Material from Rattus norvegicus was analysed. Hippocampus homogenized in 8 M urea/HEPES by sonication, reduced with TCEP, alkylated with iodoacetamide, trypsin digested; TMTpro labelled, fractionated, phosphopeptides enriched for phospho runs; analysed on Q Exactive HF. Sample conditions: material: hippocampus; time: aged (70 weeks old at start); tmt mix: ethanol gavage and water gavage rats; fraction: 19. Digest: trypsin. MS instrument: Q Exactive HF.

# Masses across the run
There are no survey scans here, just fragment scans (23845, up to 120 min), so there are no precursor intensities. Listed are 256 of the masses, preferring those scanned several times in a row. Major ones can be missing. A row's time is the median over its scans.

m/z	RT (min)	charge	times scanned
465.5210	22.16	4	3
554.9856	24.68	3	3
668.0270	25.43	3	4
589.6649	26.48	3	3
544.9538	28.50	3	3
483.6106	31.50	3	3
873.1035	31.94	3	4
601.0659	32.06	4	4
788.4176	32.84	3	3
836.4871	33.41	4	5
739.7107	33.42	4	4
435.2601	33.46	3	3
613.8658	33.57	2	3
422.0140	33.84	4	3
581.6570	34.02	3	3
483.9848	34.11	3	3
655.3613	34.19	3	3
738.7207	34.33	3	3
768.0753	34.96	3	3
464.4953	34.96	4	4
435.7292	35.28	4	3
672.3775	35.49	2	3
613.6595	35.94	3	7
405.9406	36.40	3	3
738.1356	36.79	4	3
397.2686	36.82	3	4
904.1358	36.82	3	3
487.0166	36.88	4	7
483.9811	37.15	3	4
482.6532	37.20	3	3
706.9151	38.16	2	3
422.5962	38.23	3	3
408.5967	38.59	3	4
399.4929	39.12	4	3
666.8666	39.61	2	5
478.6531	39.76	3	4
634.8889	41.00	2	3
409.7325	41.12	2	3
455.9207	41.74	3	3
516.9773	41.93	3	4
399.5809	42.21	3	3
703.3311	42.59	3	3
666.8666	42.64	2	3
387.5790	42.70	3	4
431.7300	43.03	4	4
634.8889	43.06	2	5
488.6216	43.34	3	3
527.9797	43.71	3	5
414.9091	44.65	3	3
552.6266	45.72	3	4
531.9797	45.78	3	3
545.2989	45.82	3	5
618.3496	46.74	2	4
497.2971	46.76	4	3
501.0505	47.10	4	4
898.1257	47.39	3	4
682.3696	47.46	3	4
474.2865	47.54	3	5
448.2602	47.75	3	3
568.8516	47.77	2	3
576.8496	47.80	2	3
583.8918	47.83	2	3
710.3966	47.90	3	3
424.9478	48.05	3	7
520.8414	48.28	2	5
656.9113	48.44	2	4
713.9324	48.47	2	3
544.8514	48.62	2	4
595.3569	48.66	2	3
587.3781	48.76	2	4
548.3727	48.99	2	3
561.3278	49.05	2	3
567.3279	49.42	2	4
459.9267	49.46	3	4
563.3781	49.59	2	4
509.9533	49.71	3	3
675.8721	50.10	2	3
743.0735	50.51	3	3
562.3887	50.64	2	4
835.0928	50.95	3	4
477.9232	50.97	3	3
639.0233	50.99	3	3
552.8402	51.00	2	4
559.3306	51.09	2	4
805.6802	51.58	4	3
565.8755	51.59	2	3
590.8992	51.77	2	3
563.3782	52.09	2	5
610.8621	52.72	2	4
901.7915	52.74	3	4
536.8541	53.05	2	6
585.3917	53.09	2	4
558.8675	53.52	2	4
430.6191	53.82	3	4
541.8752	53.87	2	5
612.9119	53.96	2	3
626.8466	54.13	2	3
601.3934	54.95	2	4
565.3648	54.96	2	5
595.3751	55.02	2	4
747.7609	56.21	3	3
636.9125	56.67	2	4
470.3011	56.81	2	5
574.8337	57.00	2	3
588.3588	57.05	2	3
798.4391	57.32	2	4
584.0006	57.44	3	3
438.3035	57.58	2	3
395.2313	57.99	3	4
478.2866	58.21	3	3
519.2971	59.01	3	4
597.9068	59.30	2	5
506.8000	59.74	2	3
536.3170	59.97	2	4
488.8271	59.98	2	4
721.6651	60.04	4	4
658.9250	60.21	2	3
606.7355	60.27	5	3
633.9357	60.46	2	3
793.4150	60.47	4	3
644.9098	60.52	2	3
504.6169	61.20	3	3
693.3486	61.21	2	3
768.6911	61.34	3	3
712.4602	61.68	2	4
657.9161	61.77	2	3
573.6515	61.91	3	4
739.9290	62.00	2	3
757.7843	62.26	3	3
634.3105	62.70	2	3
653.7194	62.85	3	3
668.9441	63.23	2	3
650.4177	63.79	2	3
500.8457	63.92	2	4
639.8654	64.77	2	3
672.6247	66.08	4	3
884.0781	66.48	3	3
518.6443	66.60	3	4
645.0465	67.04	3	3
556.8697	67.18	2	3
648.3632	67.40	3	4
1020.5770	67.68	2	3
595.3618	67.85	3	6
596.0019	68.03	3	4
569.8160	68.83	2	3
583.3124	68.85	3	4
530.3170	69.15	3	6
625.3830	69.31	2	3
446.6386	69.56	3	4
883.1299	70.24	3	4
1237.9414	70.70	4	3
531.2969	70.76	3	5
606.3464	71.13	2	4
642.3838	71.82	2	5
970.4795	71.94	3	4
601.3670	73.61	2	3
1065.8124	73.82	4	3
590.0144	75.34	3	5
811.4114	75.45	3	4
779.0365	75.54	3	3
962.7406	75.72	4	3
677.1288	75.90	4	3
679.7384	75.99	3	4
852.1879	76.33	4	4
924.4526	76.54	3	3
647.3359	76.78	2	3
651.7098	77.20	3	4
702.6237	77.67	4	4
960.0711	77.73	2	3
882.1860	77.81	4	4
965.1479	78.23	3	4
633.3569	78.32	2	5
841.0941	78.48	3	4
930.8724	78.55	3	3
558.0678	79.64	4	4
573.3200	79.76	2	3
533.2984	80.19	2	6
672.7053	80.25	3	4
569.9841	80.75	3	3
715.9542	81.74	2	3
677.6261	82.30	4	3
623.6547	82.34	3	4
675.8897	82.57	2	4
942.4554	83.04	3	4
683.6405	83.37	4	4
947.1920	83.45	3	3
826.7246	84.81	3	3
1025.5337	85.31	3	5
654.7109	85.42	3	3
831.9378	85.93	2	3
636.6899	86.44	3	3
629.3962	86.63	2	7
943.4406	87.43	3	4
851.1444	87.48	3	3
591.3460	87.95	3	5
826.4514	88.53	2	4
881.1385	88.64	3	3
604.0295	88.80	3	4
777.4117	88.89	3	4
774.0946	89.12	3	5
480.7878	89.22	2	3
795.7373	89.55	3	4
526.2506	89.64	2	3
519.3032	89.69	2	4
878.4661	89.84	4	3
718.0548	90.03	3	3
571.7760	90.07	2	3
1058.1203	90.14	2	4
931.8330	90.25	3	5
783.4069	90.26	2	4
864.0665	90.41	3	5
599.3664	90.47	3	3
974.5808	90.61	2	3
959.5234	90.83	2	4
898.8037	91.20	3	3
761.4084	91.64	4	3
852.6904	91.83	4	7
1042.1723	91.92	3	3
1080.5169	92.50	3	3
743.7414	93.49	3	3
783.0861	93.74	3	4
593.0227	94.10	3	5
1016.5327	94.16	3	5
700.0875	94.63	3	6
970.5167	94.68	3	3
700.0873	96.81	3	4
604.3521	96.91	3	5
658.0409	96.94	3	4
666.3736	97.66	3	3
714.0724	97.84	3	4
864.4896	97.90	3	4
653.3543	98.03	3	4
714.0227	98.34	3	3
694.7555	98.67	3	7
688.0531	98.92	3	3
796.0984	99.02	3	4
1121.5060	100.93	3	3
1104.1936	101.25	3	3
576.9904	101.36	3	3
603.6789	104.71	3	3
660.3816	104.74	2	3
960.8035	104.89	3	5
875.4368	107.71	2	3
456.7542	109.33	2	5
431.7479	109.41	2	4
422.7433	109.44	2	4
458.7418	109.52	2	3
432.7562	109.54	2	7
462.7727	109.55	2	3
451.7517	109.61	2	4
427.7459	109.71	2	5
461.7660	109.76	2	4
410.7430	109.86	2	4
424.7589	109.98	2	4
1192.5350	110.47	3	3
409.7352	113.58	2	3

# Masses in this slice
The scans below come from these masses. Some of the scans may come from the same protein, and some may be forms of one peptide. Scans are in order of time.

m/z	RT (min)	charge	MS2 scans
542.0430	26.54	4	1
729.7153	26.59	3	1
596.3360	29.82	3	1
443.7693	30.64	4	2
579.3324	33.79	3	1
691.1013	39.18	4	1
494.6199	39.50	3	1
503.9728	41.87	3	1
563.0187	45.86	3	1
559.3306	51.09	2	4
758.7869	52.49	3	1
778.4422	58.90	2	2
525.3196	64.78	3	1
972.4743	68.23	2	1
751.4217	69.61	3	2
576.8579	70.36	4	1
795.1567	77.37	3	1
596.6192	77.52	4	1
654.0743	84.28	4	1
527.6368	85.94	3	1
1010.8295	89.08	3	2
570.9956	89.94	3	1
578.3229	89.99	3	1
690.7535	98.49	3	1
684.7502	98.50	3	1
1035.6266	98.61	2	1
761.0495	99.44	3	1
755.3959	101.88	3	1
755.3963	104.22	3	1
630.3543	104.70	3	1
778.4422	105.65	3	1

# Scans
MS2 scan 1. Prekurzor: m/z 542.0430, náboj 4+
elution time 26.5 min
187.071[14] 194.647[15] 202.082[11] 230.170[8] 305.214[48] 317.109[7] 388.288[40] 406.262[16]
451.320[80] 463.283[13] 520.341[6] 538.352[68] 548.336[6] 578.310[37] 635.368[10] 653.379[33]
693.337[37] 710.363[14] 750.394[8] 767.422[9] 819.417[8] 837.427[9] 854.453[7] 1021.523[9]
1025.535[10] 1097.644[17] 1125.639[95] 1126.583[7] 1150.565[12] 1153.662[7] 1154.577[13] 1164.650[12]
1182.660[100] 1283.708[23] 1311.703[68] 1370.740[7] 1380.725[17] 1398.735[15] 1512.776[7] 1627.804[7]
Best match: [+304.2071]-TGDDK[+304.2071]GESNDSK[+304.2071] (0.99)
Marked peaks:
1182.660	b6
1125.639	b5
451.320	y1
1311.703	b7
538.352	y2
305.214	tag ion
578.310	b3
693.337	b4
653.379	y3
1283.708	a7
1097.644	a5
1380.725	b8-H2O
406.262	b1
1398.735	b8
187.071	GE internal
463.283	b2
1164.650	b6-H2O
202.082	SN internal
635.368	y3-H2O
837.427	y5-NH3
767.422	y4
750.394	y4-NH3
1370.740	a8
317.109	SND internal
854.453	y5
1627.804	b10
1512.776	b9
548.336	DK[+304.2071] internal
520.341	y2-H2O

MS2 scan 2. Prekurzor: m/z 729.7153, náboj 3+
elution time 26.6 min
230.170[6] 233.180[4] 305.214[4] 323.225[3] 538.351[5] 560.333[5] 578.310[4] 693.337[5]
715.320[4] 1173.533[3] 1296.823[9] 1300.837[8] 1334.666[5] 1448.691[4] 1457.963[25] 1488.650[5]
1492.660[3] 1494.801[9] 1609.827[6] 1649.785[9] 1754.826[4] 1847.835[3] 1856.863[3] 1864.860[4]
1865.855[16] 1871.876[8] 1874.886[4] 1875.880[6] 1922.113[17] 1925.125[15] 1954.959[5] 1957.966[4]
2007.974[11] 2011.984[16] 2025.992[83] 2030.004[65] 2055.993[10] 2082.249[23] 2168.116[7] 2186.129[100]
Best match: [+304.2071]-TGDDK[+304.2071]GESNDSK[+304.2071] plus a sodium ion in place of a proton (+21.982 Da), site not determined (0.35) or other (0.65)
Marked peaks:
1649.785	b10
1494.801	y8
1609.827	y9
693.337	b4
538.351	y2
305.214	tag ion
578.310	b3

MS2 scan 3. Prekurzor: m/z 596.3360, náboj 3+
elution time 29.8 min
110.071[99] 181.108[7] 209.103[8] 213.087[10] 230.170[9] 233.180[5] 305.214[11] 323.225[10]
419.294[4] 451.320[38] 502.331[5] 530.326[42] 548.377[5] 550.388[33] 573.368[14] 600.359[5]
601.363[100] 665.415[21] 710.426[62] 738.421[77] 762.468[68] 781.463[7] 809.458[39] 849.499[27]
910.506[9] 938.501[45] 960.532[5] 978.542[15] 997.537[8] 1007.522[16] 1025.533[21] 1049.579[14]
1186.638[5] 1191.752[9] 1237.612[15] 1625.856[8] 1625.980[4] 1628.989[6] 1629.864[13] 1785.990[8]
Best match: [+304.2071]-PQAHAESPDVK[+304.2071] (0.99)
Marked peaks:
601.363	b3
110.071	H immonium
738.421	b4
762.468	y4
710.426	a4
938.501	b6
530.326	b2
809.458	b5
451.320	y1
550.388	y2
849.499	y5
1025.533	b7
665.415	y3
1007.522	b7-H2O
978.542	y6
1237.612	b9
573.368	a3
1049.579	y7
305.214	tag ion
213.087	PD internal
910.506	a6
209.103	AH internal
997.537	a7
781.463	a5
181.108	AH-CO internal
1186.638	y8
960.532	y6-H2O
502.331	a2

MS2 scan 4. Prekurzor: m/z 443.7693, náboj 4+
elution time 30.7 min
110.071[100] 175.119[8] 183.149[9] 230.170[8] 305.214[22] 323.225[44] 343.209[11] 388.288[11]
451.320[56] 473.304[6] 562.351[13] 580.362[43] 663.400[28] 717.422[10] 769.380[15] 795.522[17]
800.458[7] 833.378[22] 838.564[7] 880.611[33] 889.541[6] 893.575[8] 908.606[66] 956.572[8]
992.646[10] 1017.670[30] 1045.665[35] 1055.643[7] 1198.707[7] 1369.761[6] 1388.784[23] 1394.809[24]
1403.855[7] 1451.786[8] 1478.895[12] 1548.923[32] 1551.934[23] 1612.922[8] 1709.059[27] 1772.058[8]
Best match: unidentified

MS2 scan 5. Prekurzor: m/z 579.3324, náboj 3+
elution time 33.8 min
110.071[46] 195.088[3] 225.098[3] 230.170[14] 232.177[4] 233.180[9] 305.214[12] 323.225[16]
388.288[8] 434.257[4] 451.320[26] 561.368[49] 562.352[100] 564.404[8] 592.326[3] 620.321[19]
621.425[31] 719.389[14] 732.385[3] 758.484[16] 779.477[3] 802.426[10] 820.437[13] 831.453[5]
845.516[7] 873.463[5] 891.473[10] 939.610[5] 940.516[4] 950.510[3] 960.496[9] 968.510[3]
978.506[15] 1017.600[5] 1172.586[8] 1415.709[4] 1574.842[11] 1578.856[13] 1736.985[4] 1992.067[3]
Best match: [+304.2071]-EGEVTASHGLK[+304.2071] (0.99)
Marked peaks:
110.071	H immonium
621.425	y3
451.320	y1
620.321	b3
758.484	y4
978.506	b7
719.389	b4
820.437	b5
305.214	tag ion
891.473	b6
802.426	b5-H2O
960.496	b7-H2O
564.404	y2
1172.586	b9
845.516	y5
873.463	b6-H2O
1017.600	y7
434.257	b1
195.088	HG internal
950.510	a7
225.098	SH internal
592.326	a3

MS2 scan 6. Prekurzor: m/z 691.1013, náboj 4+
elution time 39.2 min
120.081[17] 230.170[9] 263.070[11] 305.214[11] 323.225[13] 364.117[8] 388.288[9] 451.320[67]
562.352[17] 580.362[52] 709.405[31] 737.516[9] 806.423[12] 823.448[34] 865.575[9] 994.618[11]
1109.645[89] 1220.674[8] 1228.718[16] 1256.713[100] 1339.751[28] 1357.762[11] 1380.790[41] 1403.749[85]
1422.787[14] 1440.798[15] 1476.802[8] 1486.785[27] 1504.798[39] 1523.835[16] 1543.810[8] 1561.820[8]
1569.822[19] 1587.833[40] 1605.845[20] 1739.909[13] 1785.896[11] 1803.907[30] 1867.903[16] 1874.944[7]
Best match: [+304.2071]-K[+304.2071]QEDFM[+15.9949]TTM[+15.9949]DANEEK[+304.2071] (0.99)
Marked peaks:
1256.713	b5
1109.645	b4
1403.749	b6
451.320	y1
580.362	y2
1587.833	b8-H2O
1504.798	b7
823.448	y4
709.405	y3
1803.907	b10-CH4SO
1339.751	b6-CH4SO
1486.785	b7-H2O
1605.845	b8
120.081	F immonium
562.352	y2-H2O
1228.718	a5
1867.903	b10
1440.798	b7-CH4SO
806.423	y4-NH3
305.214	tag ion
263.070	M[+15.9949]D internal
994.618	b3
865.575	b2
737.516	b1
364.117	TM[+15.9949]D internal
1476.802	a7
1874.944	b11-CH4SO

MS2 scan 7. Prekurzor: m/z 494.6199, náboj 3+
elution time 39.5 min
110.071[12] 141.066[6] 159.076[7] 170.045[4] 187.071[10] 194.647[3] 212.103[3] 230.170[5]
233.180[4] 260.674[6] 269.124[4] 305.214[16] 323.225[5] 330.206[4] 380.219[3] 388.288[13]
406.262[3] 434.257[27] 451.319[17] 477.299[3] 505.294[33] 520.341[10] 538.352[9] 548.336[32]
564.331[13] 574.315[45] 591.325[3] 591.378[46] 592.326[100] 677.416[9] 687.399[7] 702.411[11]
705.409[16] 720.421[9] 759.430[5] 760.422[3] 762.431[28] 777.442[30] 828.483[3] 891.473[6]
Best match: [+304.2071]-EASLGEAS[-18.0106]K[+304.2071] (0.85) or other (0.15)
Marked peaks:
592.326	b3
591.378	y3
574.315	b3-H2O
505.294	b2
777.442	y5
762.431	b5
434.257	b1
451.319	y1
305.214	tag ion
705.409	b4
564.331	a3
702.411	y4-H2O
187.071	GE internal
520.341	y2
677.416	a4
720.421	y4
159.076	AS internal
687.399	b4-H2O
891.473	b6
141.066	AS[-18.0106] internal
260.674	y2++
759.430	y5-H2O
380.219	y5-H2O++
406.262	a1
760.422	y5-NH3
477.299	a2

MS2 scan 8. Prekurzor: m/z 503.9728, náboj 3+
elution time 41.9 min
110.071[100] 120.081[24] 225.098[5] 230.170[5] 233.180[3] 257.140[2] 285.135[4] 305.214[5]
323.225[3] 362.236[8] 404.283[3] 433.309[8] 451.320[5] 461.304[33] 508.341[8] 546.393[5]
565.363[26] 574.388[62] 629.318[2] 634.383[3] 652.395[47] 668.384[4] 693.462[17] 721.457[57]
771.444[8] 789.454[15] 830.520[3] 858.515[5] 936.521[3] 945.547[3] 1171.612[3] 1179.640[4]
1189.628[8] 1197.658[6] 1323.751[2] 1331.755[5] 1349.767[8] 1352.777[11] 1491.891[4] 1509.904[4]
Best match: [+304.2071]-GVLFHSGGK[+304.2071] (0.99)
Marked peaks:
110.071	H immonium
574.388	b3
721.457	b4
652.395	y4
461.304	b2
565.363	y3
120.081	F immonium
693.462	a4
789.454	y5
362.236	b1
771.444	y5-H2O
508.341	y2
433.309	a2
451.320	y1
858.515	b5
305.214	tag ion
546.393	a3
225.098	HS internal
285.135	FH internal
1509.904	p
830.520	a5
945.547	b6
936.521	y6
634.383	y4-H2O
257.140	FH-CO internal

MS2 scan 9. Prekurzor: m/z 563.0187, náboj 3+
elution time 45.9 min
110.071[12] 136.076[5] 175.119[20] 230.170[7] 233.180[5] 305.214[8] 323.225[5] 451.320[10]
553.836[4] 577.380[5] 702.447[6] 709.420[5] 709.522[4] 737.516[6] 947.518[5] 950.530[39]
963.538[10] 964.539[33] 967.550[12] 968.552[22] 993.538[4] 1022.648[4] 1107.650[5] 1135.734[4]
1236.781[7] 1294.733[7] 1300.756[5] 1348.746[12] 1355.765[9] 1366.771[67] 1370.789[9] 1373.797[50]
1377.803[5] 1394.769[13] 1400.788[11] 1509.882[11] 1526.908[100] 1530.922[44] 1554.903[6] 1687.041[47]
Best match: [+304.2071]-K[+304.2071]PSTITYLR (0.90)
Marked peaks:
1687.041	p
950.530	y8
175.119	y1
305.214	tag ion
1236.781	b6
737.516	b1
136.076	Y immonium
1135.734	b5
1022.648	b4
709.522	a1

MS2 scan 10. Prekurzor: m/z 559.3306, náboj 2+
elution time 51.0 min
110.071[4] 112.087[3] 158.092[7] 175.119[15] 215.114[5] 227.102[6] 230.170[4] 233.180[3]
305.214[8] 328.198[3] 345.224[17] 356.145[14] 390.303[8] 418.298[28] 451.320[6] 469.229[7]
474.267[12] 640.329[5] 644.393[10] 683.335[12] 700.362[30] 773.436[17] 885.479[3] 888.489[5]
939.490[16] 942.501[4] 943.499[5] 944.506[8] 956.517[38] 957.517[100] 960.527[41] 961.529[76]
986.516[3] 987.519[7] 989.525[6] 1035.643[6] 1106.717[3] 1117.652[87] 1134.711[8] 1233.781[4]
Best match: [+304.2071]-LPEELGR (0.75) or [+304.2071]-IPEELGR (0.20)
Marked peaks, assuming the first:
1117.652	p
700.362	y6
418.298	b1
773.436	b4
345.224	y3
175.119	y1
356.145	PEE internal
474.267	y4
683.335	y6-NH3
644.393	b3
390.303	a1
305.214	tag ion
158.092	y1-NH3
469.229	PEEL internal
215.114	y2-NH3
112.087	R-NH3 immonium
328.198	y3-NH3

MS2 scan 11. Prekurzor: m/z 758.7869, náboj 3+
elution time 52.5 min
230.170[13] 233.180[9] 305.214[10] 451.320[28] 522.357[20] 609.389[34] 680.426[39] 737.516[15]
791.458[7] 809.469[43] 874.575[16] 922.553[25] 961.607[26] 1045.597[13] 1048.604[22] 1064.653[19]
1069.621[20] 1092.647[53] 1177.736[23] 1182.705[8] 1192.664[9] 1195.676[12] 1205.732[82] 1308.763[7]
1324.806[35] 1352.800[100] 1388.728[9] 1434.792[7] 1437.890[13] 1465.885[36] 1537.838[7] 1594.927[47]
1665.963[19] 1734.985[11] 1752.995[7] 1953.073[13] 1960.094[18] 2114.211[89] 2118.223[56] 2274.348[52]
Best match: [+304.2071]-K[+304.2071]HSMLFIEASAK[+304.2071] (0.99)
Marked peaks:
1352.800	b6
1205.732	b5
1092.647	b4
2274.348	p
1594.927	b8
809.469	y5
680.426	y4
1465.885	b7
1324.806	a6
609.389	y3
451.320	y1
961.607	b3
922.553	y6
1177.736	a5
522.357	y2
1069.621	y7
1665.963	b9
1064.653	a4
874.575	b2
737.516	b1
1437.890	a7
1734.985	b10-H2O
305.214	tag ion
1182.705	y8
791.458	y5-H2O
1537.838	y11
1752.995	b10

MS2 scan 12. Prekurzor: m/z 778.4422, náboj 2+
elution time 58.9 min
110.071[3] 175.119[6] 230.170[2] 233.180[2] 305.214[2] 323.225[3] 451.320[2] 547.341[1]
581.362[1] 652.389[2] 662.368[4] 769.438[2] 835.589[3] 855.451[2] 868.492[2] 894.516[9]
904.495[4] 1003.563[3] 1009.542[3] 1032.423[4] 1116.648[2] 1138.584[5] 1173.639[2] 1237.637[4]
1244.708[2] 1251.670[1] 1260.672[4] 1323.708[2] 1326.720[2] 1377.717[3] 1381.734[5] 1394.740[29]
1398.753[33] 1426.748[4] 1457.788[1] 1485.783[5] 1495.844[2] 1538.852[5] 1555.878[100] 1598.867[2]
Best match: [+304.2071]-LEDLEVIQHR (0.99)
Marked peaks:
1555.878	p
894.516	y7
175.119	y1
1138.584	y9
662.368	b3
904.495	b5
110.071	H immonium
1003.563	b6
1009.542	y8
652.389	y5
1116.648	b7
305.214	tag ion
1244.708	b8
769.438	p-H2O++
547.341	b2

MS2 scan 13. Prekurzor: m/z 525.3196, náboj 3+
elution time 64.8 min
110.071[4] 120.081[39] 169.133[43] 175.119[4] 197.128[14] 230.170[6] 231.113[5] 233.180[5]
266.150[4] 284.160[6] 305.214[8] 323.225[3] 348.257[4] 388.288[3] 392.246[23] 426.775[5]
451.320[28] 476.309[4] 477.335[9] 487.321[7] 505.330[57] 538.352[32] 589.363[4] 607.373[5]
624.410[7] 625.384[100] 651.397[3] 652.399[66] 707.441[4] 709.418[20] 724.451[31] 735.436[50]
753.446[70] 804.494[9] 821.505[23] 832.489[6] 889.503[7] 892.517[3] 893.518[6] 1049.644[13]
Best match: [+304.2071]-SIFTPVSSK[+304.2071] (0.99)
Marked peaks:
625.384	y3
753.446	b4
652.399	b3
505.330	b2
735.436	b4-H2O
169.133	PV-CO internal
120.081	F immonium
538.352	y2
724.451	y4
451.320	y1
392.246	b1
821.505	y5
197.128	PV internal
477.335	a2
305.214	tag ion
487.321	b2-H2O
624.410	a3
832.489	b5-H2O
284.160	PVS internal
607.373	y3-H2O
266.150	PVS-H2O internal

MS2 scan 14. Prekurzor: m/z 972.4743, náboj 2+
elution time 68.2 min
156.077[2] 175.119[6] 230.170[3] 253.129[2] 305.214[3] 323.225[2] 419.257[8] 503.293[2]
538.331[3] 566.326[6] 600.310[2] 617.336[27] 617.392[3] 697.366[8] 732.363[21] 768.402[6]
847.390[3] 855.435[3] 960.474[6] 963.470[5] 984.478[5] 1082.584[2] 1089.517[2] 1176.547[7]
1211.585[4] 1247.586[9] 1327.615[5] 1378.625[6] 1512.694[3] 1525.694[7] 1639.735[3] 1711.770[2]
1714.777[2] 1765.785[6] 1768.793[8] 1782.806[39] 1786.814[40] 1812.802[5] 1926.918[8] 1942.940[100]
Best match: [+304.2071]-NFMASELDDNAGLSR (0.99)
Marked peaks:
617.336	y6
732.363	y7
1247.586	y12
419.257	b1
697.366	b3
1176.547	y11
1525.694	y14
566.326	b2
1378.625	y13
768.402	b4
960.474	y9
175.119	y1
984.478	b6
1327.615	b9
963.470	p-H2O++
855.435	b5
538.331	a2
1512.694	b11
847.390	y8
305.214	tag ion
1089.517	y10
600.310	y6-NH3
503.293	y5

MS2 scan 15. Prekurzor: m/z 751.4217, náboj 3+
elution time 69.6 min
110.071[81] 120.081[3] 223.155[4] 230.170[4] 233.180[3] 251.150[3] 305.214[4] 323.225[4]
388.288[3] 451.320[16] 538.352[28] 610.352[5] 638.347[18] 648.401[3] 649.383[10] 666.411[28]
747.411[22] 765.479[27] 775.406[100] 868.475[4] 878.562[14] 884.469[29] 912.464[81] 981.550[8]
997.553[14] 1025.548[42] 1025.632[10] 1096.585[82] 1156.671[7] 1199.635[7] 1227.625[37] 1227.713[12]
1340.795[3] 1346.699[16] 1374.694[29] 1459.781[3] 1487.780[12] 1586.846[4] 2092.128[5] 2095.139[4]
Best match: [+304.2071]-GEFHHIAMFLVQSK[+304.2071] (0.99)
Marked peaks:
775.406	b4
1096.585	b7
912.464	b5
110.071	H immonium
1025.548	b6
1227.625	b8
884.469	a5
1374.694	b9
666.411	y3
538.352	y2
765.479	y4
747.411	a4
638.347	b3
451.320	y1
1346.699	a9
997.553	a6
878.562	y5
1227.713	y8
1487.780	b10
1025.632	y6
649.383	y3-NH3
1156.671	y7
1199.635	a8
610.352	a3
305.214	tag ion
223.155	HI-CO internal
1586.846	b11
1459.781	a10
1340.795	y9
251.150	HI internal
120.081	F immonium
648.401	y3-H2O

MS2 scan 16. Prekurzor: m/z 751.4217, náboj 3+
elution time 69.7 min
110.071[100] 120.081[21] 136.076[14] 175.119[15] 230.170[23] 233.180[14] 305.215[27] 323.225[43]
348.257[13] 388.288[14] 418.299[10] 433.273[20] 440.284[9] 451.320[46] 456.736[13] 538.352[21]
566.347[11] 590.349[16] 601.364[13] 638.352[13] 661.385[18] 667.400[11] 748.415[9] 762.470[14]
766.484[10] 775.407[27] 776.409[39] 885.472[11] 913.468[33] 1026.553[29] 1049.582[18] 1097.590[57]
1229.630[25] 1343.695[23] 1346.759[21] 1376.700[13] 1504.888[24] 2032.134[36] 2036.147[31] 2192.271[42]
Same precursor as scan 15 and at about the same time. Shared peaks include that scan's b3, b4, y1 and y2.
Best match: [+304.2071]-GEFHHIAMFLVQSK[+304.2071] (0.90)
Marked peaks:
110.071	H immonium
451.320	y1
775.407	b4
305.215	tag ion
538.352	y2
120.081	F immonium
456.736	b5++
638.352	b3

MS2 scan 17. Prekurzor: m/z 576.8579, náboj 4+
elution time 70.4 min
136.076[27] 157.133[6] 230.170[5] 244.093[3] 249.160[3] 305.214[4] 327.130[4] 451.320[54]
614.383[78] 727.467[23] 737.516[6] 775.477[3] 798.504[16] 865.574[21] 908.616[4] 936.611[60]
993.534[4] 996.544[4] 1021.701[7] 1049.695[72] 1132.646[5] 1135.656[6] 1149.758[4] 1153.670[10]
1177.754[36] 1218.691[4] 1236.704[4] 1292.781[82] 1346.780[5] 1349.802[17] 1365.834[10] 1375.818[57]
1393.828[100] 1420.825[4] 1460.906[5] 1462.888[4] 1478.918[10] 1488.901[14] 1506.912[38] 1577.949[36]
Best match: [+304.2071]-K[+304.2071]QALQDTLALYK[+304.2071] (0.99)
Marked peaks:
1393.828	b7
1292.781	b6
614.383	y2
1049.695	b4
936.611	b3
1375.818	b7-H2O
451.320	y1
1506.912	b8
1577.949	b9
1177.754	b5
136.076	Y immonium
727.467	y3
865.574	b2
798.504	y4
1488.901	b8-H2O
1365.834	a7
1478.918	a8
1021.701	a4
737.516	b1
908.616	a3
305.214	tag ion
1149.758	a5
244.093	QD internal

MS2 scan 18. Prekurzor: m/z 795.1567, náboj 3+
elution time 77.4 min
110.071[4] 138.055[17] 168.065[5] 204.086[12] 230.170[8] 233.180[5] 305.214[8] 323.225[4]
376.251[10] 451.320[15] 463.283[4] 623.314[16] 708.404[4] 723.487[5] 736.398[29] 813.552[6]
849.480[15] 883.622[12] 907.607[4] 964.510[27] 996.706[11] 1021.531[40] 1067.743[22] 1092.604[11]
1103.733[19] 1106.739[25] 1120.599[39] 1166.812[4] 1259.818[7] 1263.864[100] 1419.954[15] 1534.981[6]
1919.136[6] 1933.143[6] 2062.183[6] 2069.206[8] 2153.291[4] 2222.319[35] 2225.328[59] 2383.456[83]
Best match: [+304.2071]-ASC[+57.0215]LLDGVPVALK[+304.2071]K[+304.2071] (0.99)
Marked peaks:
1263.864	y6
2383.456	p
1021.531	b7
1120.599	b8
736.398	b4
964.510	b6
1067.743	y4
623.314	b3
451.320	y1
1419.954	y8
849.480	b5
883.622	y2
996.706	y3
1092.604	a8
376.251	b1
305.214	tag ion
1534.981	y9
813.552	PVALK[+304.2071] internal
1933.143	b13
1166.812	y5
463.283	b2
708.404	a4

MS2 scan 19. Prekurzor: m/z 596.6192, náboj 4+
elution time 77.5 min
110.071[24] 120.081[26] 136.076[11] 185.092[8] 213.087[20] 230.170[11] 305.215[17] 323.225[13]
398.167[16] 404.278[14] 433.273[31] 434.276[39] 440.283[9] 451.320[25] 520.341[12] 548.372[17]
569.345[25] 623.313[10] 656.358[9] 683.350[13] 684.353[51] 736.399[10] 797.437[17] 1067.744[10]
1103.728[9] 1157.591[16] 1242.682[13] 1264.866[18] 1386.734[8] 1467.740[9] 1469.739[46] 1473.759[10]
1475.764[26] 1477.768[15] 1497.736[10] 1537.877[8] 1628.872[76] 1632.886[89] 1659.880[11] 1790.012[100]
The same neutral mass as scan 18, in a different charge state and at about the same time. Recurring here: scan 18's b3, b4, y1 and y4.
Best match: [+304.2071]-ASC[+57.0215]LLDGVPVALK[+304.2071]K[+304.2071] (0.90)
Marked peaks:
451.320	y1
305.215	tag ion
736.399	b4
623.313	b3
1067.744	y4

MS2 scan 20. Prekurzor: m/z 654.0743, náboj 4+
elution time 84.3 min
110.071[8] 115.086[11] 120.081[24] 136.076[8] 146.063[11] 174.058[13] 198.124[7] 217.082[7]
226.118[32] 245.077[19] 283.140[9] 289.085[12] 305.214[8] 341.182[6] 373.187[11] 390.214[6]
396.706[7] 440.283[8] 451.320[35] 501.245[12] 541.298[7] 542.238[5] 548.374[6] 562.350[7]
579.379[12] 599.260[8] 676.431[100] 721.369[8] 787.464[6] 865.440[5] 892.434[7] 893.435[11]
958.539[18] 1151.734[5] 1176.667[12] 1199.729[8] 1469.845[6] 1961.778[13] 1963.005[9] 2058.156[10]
Best match: [+42.0106]-MDEQPQGMQGPPVPQFQPQK[+304.2071] (0.90)
Marked peaks:
676.431	y3
451.320	y1
226.118	QP internal
120.081	F immonium
245.077	DE internal
174.058	b1
289.085	b2
1176.667	y7
579.379	y2
501.245	PQFQ internal
146.063	a1
373.187	PQF internal
283.140	PQG internal
599.260	PQGMQG internal
305.214	tag ion
562.350	y2-NH3
217.082	DE-CO internal
198.124	QP-CO internal
1469.845	y10
787.464	y4-NH3
542.238	PQGMQ internal

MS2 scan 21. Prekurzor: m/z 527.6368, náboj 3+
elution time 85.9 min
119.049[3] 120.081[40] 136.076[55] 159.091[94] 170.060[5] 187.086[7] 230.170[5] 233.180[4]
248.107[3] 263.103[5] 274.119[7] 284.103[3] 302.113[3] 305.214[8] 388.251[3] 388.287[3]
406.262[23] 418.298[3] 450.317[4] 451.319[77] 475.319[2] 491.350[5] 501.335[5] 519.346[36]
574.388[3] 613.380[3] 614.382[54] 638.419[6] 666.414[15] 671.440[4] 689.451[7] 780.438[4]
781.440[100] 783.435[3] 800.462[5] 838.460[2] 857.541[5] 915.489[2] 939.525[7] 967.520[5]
Best match: [+304.2071]-TLFDWYK[+304.2071] (0.99)
Marked peaks:
781.440	b4
159.091	W immonium
451.319	y1
136.076	Y immonium
614.382	y2
120.081	F immonium
519.346	b2
406.262	b1
666.414	b3
305.214	tag ion
939.525	a5
274.119	DW-CO internal
638.419	a3
967.520	b5
800.462	y3
263.103	FD internal
491.350	a2
501.335	b2-H2O
783.435	y3-NH3
302.113	DW internal
915.489	y4

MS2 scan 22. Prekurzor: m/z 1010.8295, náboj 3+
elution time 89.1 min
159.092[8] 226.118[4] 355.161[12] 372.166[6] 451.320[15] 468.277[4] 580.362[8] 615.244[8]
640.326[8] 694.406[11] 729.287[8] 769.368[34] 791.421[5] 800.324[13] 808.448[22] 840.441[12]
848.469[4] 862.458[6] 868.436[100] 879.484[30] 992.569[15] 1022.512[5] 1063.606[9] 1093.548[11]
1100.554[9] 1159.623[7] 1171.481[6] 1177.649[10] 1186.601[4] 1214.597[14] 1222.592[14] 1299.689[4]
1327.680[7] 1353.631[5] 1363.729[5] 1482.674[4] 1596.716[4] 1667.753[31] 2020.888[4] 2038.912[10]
Best match: [+304.2071]-YGDEVPGAEMENAWNALANNEK[+304.2071] (0.99)
Marked peaks:
868.436	b5
769.368	b4
1667.753	b13
879.484	y5
808.448	y4
992.569	y6
451.320	y1
1222.592	b9
840.441	a5
355.161	PGAE internal
694.406	y3
1093.548	b8
2038.912	b16
1177.649	y8
1063.606	y7
640.326	b3
159.092	W immonium
580.362	y2
615.244	PGAEME internal
862.458	y5-NH3
372.166	NAW internal
1353.631	b10
791.421	y4-NH3
1022.512	b7
1363.729	y9
1482.674	b11
1596.716	b12
468.277	b1
226.118	PGA internal
2020.888	b16-H2O

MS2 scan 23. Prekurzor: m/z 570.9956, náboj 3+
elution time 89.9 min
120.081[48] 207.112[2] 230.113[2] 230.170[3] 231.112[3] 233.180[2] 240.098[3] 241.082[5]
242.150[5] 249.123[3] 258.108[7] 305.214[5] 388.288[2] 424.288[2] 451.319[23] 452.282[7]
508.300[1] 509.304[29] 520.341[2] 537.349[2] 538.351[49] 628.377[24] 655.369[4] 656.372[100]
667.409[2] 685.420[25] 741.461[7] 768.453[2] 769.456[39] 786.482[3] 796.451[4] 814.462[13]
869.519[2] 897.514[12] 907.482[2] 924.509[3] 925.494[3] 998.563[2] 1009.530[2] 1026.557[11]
Best match: [+304.2071]-FGFLQEFSK[+304.2071] (0.99)
Marked peaks:
656.372	b3
538.351	y2
120.081	F immonium
769.456	b4
509.304	b2
685.420	y3
628.377	a3
451.319	y1
814.462	y4
897.514	b5
1026.557	b6
452.282	b1
741.461	a4
258.108	QE internal
242.150	LQ internal
305.214	tag ion
796.451	y4-H2O
925.494	y5-NH3
240.098	QE-H2O internal
924.509	y5-H2O
230.113	QE-CO internal
869.519	a5
520.341	y2-H2O
424.288	a1
998.563	a6
667.409	y3-H2O
1009.530	b6-NH3

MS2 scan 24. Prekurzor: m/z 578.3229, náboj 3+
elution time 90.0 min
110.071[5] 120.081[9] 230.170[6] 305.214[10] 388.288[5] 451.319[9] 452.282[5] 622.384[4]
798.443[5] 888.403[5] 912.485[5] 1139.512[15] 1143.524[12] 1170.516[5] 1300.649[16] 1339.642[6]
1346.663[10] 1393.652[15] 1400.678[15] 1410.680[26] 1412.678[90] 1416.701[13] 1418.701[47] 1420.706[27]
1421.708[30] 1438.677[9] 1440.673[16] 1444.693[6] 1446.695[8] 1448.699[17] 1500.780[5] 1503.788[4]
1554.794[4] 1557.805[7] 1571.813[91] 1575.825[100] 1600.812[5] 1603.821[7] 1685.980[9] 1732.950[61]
Best match: unassigned

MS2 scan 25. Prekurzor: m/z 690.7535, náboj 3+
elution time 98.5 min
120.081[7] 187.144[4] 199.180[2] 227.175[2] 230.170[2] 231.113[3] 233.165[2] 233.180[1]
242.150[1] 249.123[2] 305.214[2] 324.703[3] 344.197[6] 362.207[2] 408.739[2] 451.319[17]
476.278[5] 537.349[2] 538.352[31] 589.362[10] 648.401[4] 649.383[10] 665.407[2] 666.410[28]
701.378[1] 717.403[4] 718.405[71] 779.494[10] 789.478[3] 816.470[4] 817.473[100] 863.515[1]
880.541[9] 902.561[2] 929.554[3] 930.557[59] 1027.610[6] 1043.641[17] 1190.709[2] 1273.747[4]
Best match: [+304.2071]-GNLEVLLFTIQSK[+304.2071] (0.99)
Marked peaks:
817.473	b5
718.405	b4
930.557	b6
538.352	y2
666.410	y3
1043.641	b7
451.319	y1
589.362	b3
779.494	y4
649.383	y3-NH3
880.541	y5
120.081	F immonium
344.197	LFT-H2O internal
1027.610	y6
476.278	b2
1273.747	b9-H2O
648.401	y3-H2O
789.478	y11-NH3++
231.113	FT-H2O internal
324.703	y3-H2O++
249.123	FT internal
305.214	tag ion
227.175	LL internal
1190.709	b8
902.561	a6
199.180	LL-CO internal
362.207	LFT internal
701.378	b4-NH3
242.150	IQ internal
863.515	y5-NH3

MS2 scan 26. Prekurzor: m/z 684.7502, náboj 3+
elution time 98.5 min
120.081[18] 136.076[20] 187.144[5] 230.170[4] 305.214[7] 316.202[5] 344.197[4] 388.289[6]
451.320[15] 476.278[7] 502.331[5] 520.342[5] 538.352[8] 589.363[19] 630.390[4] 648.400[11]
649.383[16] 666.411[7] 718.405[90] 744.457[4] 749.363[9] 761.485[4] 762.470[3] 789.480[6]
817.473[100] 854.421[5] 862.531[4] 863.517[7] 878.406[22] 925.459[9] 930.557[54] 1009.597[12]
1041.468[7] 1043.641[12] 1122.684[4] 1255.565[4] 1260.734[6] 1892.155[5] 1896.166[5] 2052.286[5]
Best match: unidentified

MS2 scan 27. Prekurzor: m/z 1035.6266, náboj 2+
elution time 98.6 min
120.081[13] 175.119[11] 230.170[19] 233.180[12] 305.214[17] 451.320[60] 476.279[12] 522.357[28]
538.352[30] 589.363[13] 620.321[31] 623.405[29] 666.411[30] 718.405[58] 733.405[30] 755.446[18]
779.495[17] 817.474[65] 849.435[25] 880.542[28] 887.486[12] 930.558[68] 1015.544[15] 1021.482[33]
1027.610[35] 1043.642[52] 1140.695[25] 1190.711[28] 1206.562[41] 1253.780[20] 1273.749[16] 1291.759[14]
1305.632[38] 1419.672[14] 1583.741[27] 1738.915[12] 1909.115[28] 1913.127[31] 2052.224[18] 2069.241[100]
The same neutral mass as scan 25, at another charge and at about the same time. Recurring here: that scan's b7, b8, y1, y2, y3, y4, y5 and y6.
Best match: [+304.2071]-GNLEVLLFTIQSK[+304.2071] (0.99)
Marked peaks:
930.558	b6
817.474	b5
451.320	y1
718.405	b4
1043.642	b7
1027.610	y6
666.411	y3
538.352	y2
880.542	y5
1190.711	b8
1140.695	y7
1253.780	y8
305.214	tag ion
779.495	y4
1273.749	b9-H2O
1291.759	b9
589.363	b3
120.081	F immonium
476.279	b2

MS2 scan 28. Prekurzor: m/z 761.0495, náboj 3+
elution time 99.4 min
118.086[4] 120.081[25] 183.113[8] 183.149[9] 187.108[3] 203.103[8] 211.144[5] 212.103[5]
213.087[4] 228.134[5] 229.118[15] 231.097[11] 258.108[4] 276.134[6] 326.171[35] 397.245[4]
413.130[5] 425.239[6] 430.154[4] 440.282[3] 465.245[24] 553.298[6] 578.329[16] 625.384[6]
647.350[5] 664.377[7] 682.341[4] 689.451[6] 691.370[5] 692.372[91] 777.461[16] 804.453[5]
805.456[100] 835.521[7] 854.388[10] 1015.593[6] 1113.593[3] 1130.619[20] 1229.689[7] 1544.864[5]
Best match: [+304.2071]-C[+57.0215]LNLPLDVQEGDFQTEV (0.99)
Marked peaks:
805.456	b4
692.372	b3
326.171	PLD internal
120.081	F immonium
465.245	b1
1130.619	b7
578.329	b2
777.461	a4
229.118	y2-H2O
231.097	TE internal
183.149	LP-CO internal
203.103	TE-CO internal
664.377	a3
1229.689	b8
1015.593	b6
425.239	PLDV internal
553.298	PLDVQ internal
276.134	FQ internal
228.134	LN internal
211.144	LP internal
682.341	PLDVQE internal
118.086	y1
258.108	QE internal
213.087	TE-H2O internal
430.154	QEGD internal
1113.593	b7-NH3

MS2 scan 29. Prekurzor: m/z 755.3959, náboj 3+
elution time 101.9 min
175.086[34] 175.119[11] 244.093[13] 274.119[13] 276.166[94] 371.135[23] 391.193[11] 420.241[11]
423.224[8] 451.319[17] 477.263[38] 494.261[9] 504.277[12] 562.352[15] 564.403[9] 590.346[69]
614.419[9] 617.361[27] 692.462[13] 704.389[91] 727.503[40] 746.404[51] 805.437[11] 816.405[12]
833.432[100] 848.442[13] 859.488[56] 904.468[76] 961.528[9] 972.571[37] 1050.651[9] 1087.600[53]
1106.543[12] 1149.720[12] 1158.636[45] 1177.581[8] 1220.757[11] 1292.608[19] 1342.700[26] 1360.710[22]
Best match: [+304.2071]-DGLNEAW[+15.9949]ADLLELIDTR (0.90)
Marked peaks:
833.432	b5
276.166	y2
704.389	b4
904.468	b6
590.346	b3
859.488	y7
1087.600	y9
746.404	y6
1158.636	y10
477.263	b2
972.571	y8
617.361	y5
1342.700	y11-H2O
1360.710	y11
1292.608	b9
562.352	a3
244.093	NE internal
274.119	AW[+15.9949] internal
504.277	y4
816.405	b5-NH3
1106.543	b7
805.437	a5
391.193	y3
420.241	b1
175.119	y1
1177.581	b8

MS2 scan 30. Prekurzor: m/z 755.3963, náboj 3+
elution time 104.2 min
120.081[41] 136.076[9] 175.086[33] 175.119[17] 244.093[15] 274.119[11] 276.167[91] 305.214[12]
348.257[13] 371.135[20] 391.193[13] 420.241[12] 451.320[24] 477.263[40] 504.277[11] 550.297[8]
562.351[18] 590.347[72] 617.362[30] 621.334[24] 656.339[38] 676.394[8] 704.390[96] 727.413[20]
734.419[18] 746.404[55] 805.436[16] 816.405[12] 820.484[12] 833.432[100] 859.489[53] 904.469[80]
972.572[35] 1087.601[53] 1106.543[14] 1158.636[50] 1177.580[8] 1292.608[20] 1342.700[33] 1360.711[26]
The same precursor as scan 29, but 2 min later. Recurring here: scan 29's y4, y5, y6, y7, y8, y9, y10 and y11.
Best match: [+304.2071]-DGLNEAW[+15.9949]ADLLELIDTR (0.90)
Marked peaks:
833.432	b5
704.390	b4
276.167	y2
904.469	b6
590.347	b3
746.404	y6
859.489	y7
1087.601	y9
1158.636	y10
477.263	b2
972.572	y8
1342.700	y11-H2O
617.362	y5
1360.711	y11
1292.608	b9
562.351	a3
175.119	y1
805.436	a5
244.093	NE internal
1106.543	b7
391.193	y3
816.405	b5-NH3
305.214	tag ion
420.241	b1
504.277	y4
274.119	AW[+15.9949] internal
1177.580	b8
676.394	a4

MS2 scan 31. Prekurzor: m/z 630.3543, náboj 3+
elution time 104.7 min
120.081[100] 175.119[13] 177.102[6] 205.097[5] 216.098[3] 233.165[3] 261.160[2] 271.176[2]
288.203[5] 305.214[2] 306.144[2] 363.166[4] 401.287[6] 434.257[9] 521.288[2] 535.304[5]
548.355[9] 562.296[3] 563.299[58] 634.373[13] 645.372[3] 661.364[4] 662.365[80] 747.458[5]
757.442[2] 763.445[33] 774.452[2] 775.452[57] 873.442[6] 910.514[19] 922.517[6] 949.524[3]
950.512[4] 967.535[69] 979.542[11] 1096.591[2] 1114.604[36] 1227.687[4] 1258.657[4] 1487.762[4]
Best match: [+304.2071]-EEVLFGFTNFLLR (0.99)
Marked peaks:
120.081	F immonium
662.365	b3
967.535	y8
563.299	b2
775.452	b4
1114.604	y9
763.445	y6
910.514	y7
634.373	a3
175.119	y1
979.542	b6
548.355	y4
434.257	b1
922.517	b5
177.102	FG-CO internal
401.287	y3
535.304	a2
288.203	y2
747.458	a4
205.097	FG internal
950.512	y8-NH3
363.166	FTN internal
1227.687	y10
645.372	y5-NH3
233.165	LF-CO internal
949.524	y8-H2O
216.098	TN internal
271.176	y2-NH3
305.214	tag ion
306.144	GFT internal
261.160	LF internal
757.442	b4-H2O
1096.591	y9-H2O

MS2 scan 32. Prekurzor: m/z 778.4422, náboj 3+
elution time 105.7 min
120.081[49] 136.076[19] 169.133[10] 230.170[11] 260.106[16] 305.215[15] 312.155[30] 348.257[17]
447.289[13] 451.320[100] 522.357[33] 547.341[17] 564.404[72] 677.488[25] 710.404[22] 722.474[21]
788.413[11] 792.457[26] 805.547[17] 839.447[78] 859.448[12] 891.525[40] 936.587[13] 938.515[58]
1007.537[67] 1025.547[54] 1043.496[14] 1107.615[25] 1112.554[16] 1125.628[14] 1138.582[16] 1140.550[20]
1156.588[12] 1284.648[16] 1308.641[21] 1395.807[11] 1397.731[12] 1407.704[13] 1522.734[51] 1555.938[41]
Best match: [+304.2071]-EIYEVSMQLMQILK[+304.2071] (0.99)
Marked peaks:
451.320	y1
839.447	b4
564.404	y2
1007.537	b6-H2O
938.515	b5
1025.547	b6
677.488	y3
710.404	b3
136.076	Y immonium
547.341	b2
805.547	y4
1138.582	b7-H2O
1284.648	b8
260.106	MQ internal
305.215	tag ion
936.587	y5
1397.731	b9
1156.588	b7
1395.807	y9

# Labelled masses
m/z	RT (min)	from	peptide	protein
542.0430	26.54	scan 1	[+304.2071]-TGDDK[+304.2071]GESNDSK[+304.2071]	Ptpn11
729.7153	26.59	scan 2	[+304.2071]-TGDDK[+304.2071]GESNDSK[+304.2071], carrying a sodium ion in place of a proton (+21.982 Da) at an undetermined site (only a guess)	Ptpn11, if the peptide is right
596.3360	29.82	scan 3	[+304.2071]-PQAHAESPDVK[+304.2071]	Sptbn1
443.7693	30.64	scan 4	unknown	-
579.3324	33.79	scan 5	[+304.2071]-EGEVTASHGLK[+304.2071]	Fry
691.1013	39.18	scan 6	[+304.2071]-K[+304.2071]QEDFM[+15.9949]TTM[+15.9949]DANEEK[+304.2071]	Sptbn1
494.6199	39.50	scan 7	[+304.2071]-EASLGEAS[-18.0106]K[+304.2071]	Sptbn1
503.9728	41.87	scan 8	[+304.2071]-GVLFHSGGK[+304.2071]	Pafah1b1
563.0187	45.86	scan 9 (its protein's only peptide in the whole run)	[+304.2071]-K[+304.2071]PSTITYLR	Tmem69 (rests on one peptide)
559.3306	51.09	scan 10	[+304.2071]-LPEELGR (I or L uncertain)	Sptbn1
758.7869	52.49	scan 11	[+304.2071]-K[+304.2071]HSMLFIEASAK[+304.2071]	Rab18
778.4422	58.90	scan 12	[+304.2071]-LEDLEVIQHR	Sptbn1
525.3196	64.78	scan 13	[+304.2071]-SIFTPVSSK[+304.2071]	Adgrb3
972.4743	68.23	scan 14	[+304.2071]-NFMASELDDNAGLSR	Adgrb3
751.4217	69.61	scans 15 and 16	[+304.2071]-GEFHHIAMFLVQSK[+304.2071]	Dpp10
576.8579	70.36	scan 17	[+304.2071]-K[+304.2071]QALQDTLALYK[+304.2071]	Sptbn1
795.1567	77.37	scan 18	[+304.2071]-ASC[+57.0215]LLDGVPVALK[+304.2071]K[+304.2071]	Nek7
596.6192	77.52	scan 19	[+304.2071]-ASC[+57.0215]LLDGVPVALK[+304.2071]K[+304.2071]	Nek7
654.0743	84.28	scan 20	[+42.0106]-MDEQPQGMQGPPVPQFQPQK[+304.2071]	Nek7
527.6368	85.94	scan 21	[+304.2071]-TLFDWYK[+304.2071]	Fry
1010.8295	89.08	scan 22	[+304.2071]-YGDEVPGAEMENAWNALANNEK[+304.2071]	Fry
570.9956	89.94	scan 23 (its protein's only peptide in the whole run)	[+304.2071]-FGFLQEFSK[+304.2071]	Cntn2 (rests on one peptide)
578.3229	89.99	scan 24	unknown	-
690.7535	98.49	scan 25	[+304.2071]-GNLEVLLFTIQSK[+304.2071]	Sptbn1
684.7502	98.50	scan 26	unknown	-
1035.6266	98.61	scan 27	[+304.2071]-GNLEVLLFTIQSK[+304.2071]	Sptbn1
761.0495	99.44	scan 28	[+304.2071]-C[+57.0215]LNLPLDVQEGDFQTEV	Adgrb3
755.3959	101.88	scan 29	[+304.2071]-DGLNEAW[+15.9949]ADLLELIDTR	Sptbn1
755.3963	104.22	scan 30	[+304.2071]-DGLNEAW[+15.9949]ADLLELIDTR	Sptbn1
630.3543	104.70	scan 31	[+304.2071]-EEVLFGFTNFLLR	Fry
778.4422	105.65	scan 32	[+304.2071]-EIYEVSMQLMQILK[+304.2071]	Fry

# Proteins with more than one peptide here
- Scans 3, 6, 7, 10, 12, 17, 25, 27, 29 and 30: 8 peptides of Spectrin beta chain (Sptbn1, A6JQC5). These scans cover residues 360-372, 811-821, 842-853, 881-890, 1055-1063, 1210-1224, 1781-1797 and 1828-1834 of its 2363 residues.
- Scans 5, 21, 22, 31 and 32: 5 peptides of FRY microtubule binding protein (Fry, A0A096MKB4). These scans cover residues 172-178, 705-717, 1316-1329, 1436-1446 and 1470-1491 of its 3056 residues.
- Scans 13, 14 and 28: 3 peptides of Adhesion G protein-coupled receptor B3 (Adgrb3, D4A831). These scans cover residues 744-752, 1386-1400 and 1506-1522 of its 1522 residues.
- Scans 18, 19 and 20: 2 peptides of Serine/threonine-protein kinase Nek7 (Nek7, D3ZBE5). These scans cover residues 1-20 and 51-64 of its 302 residues.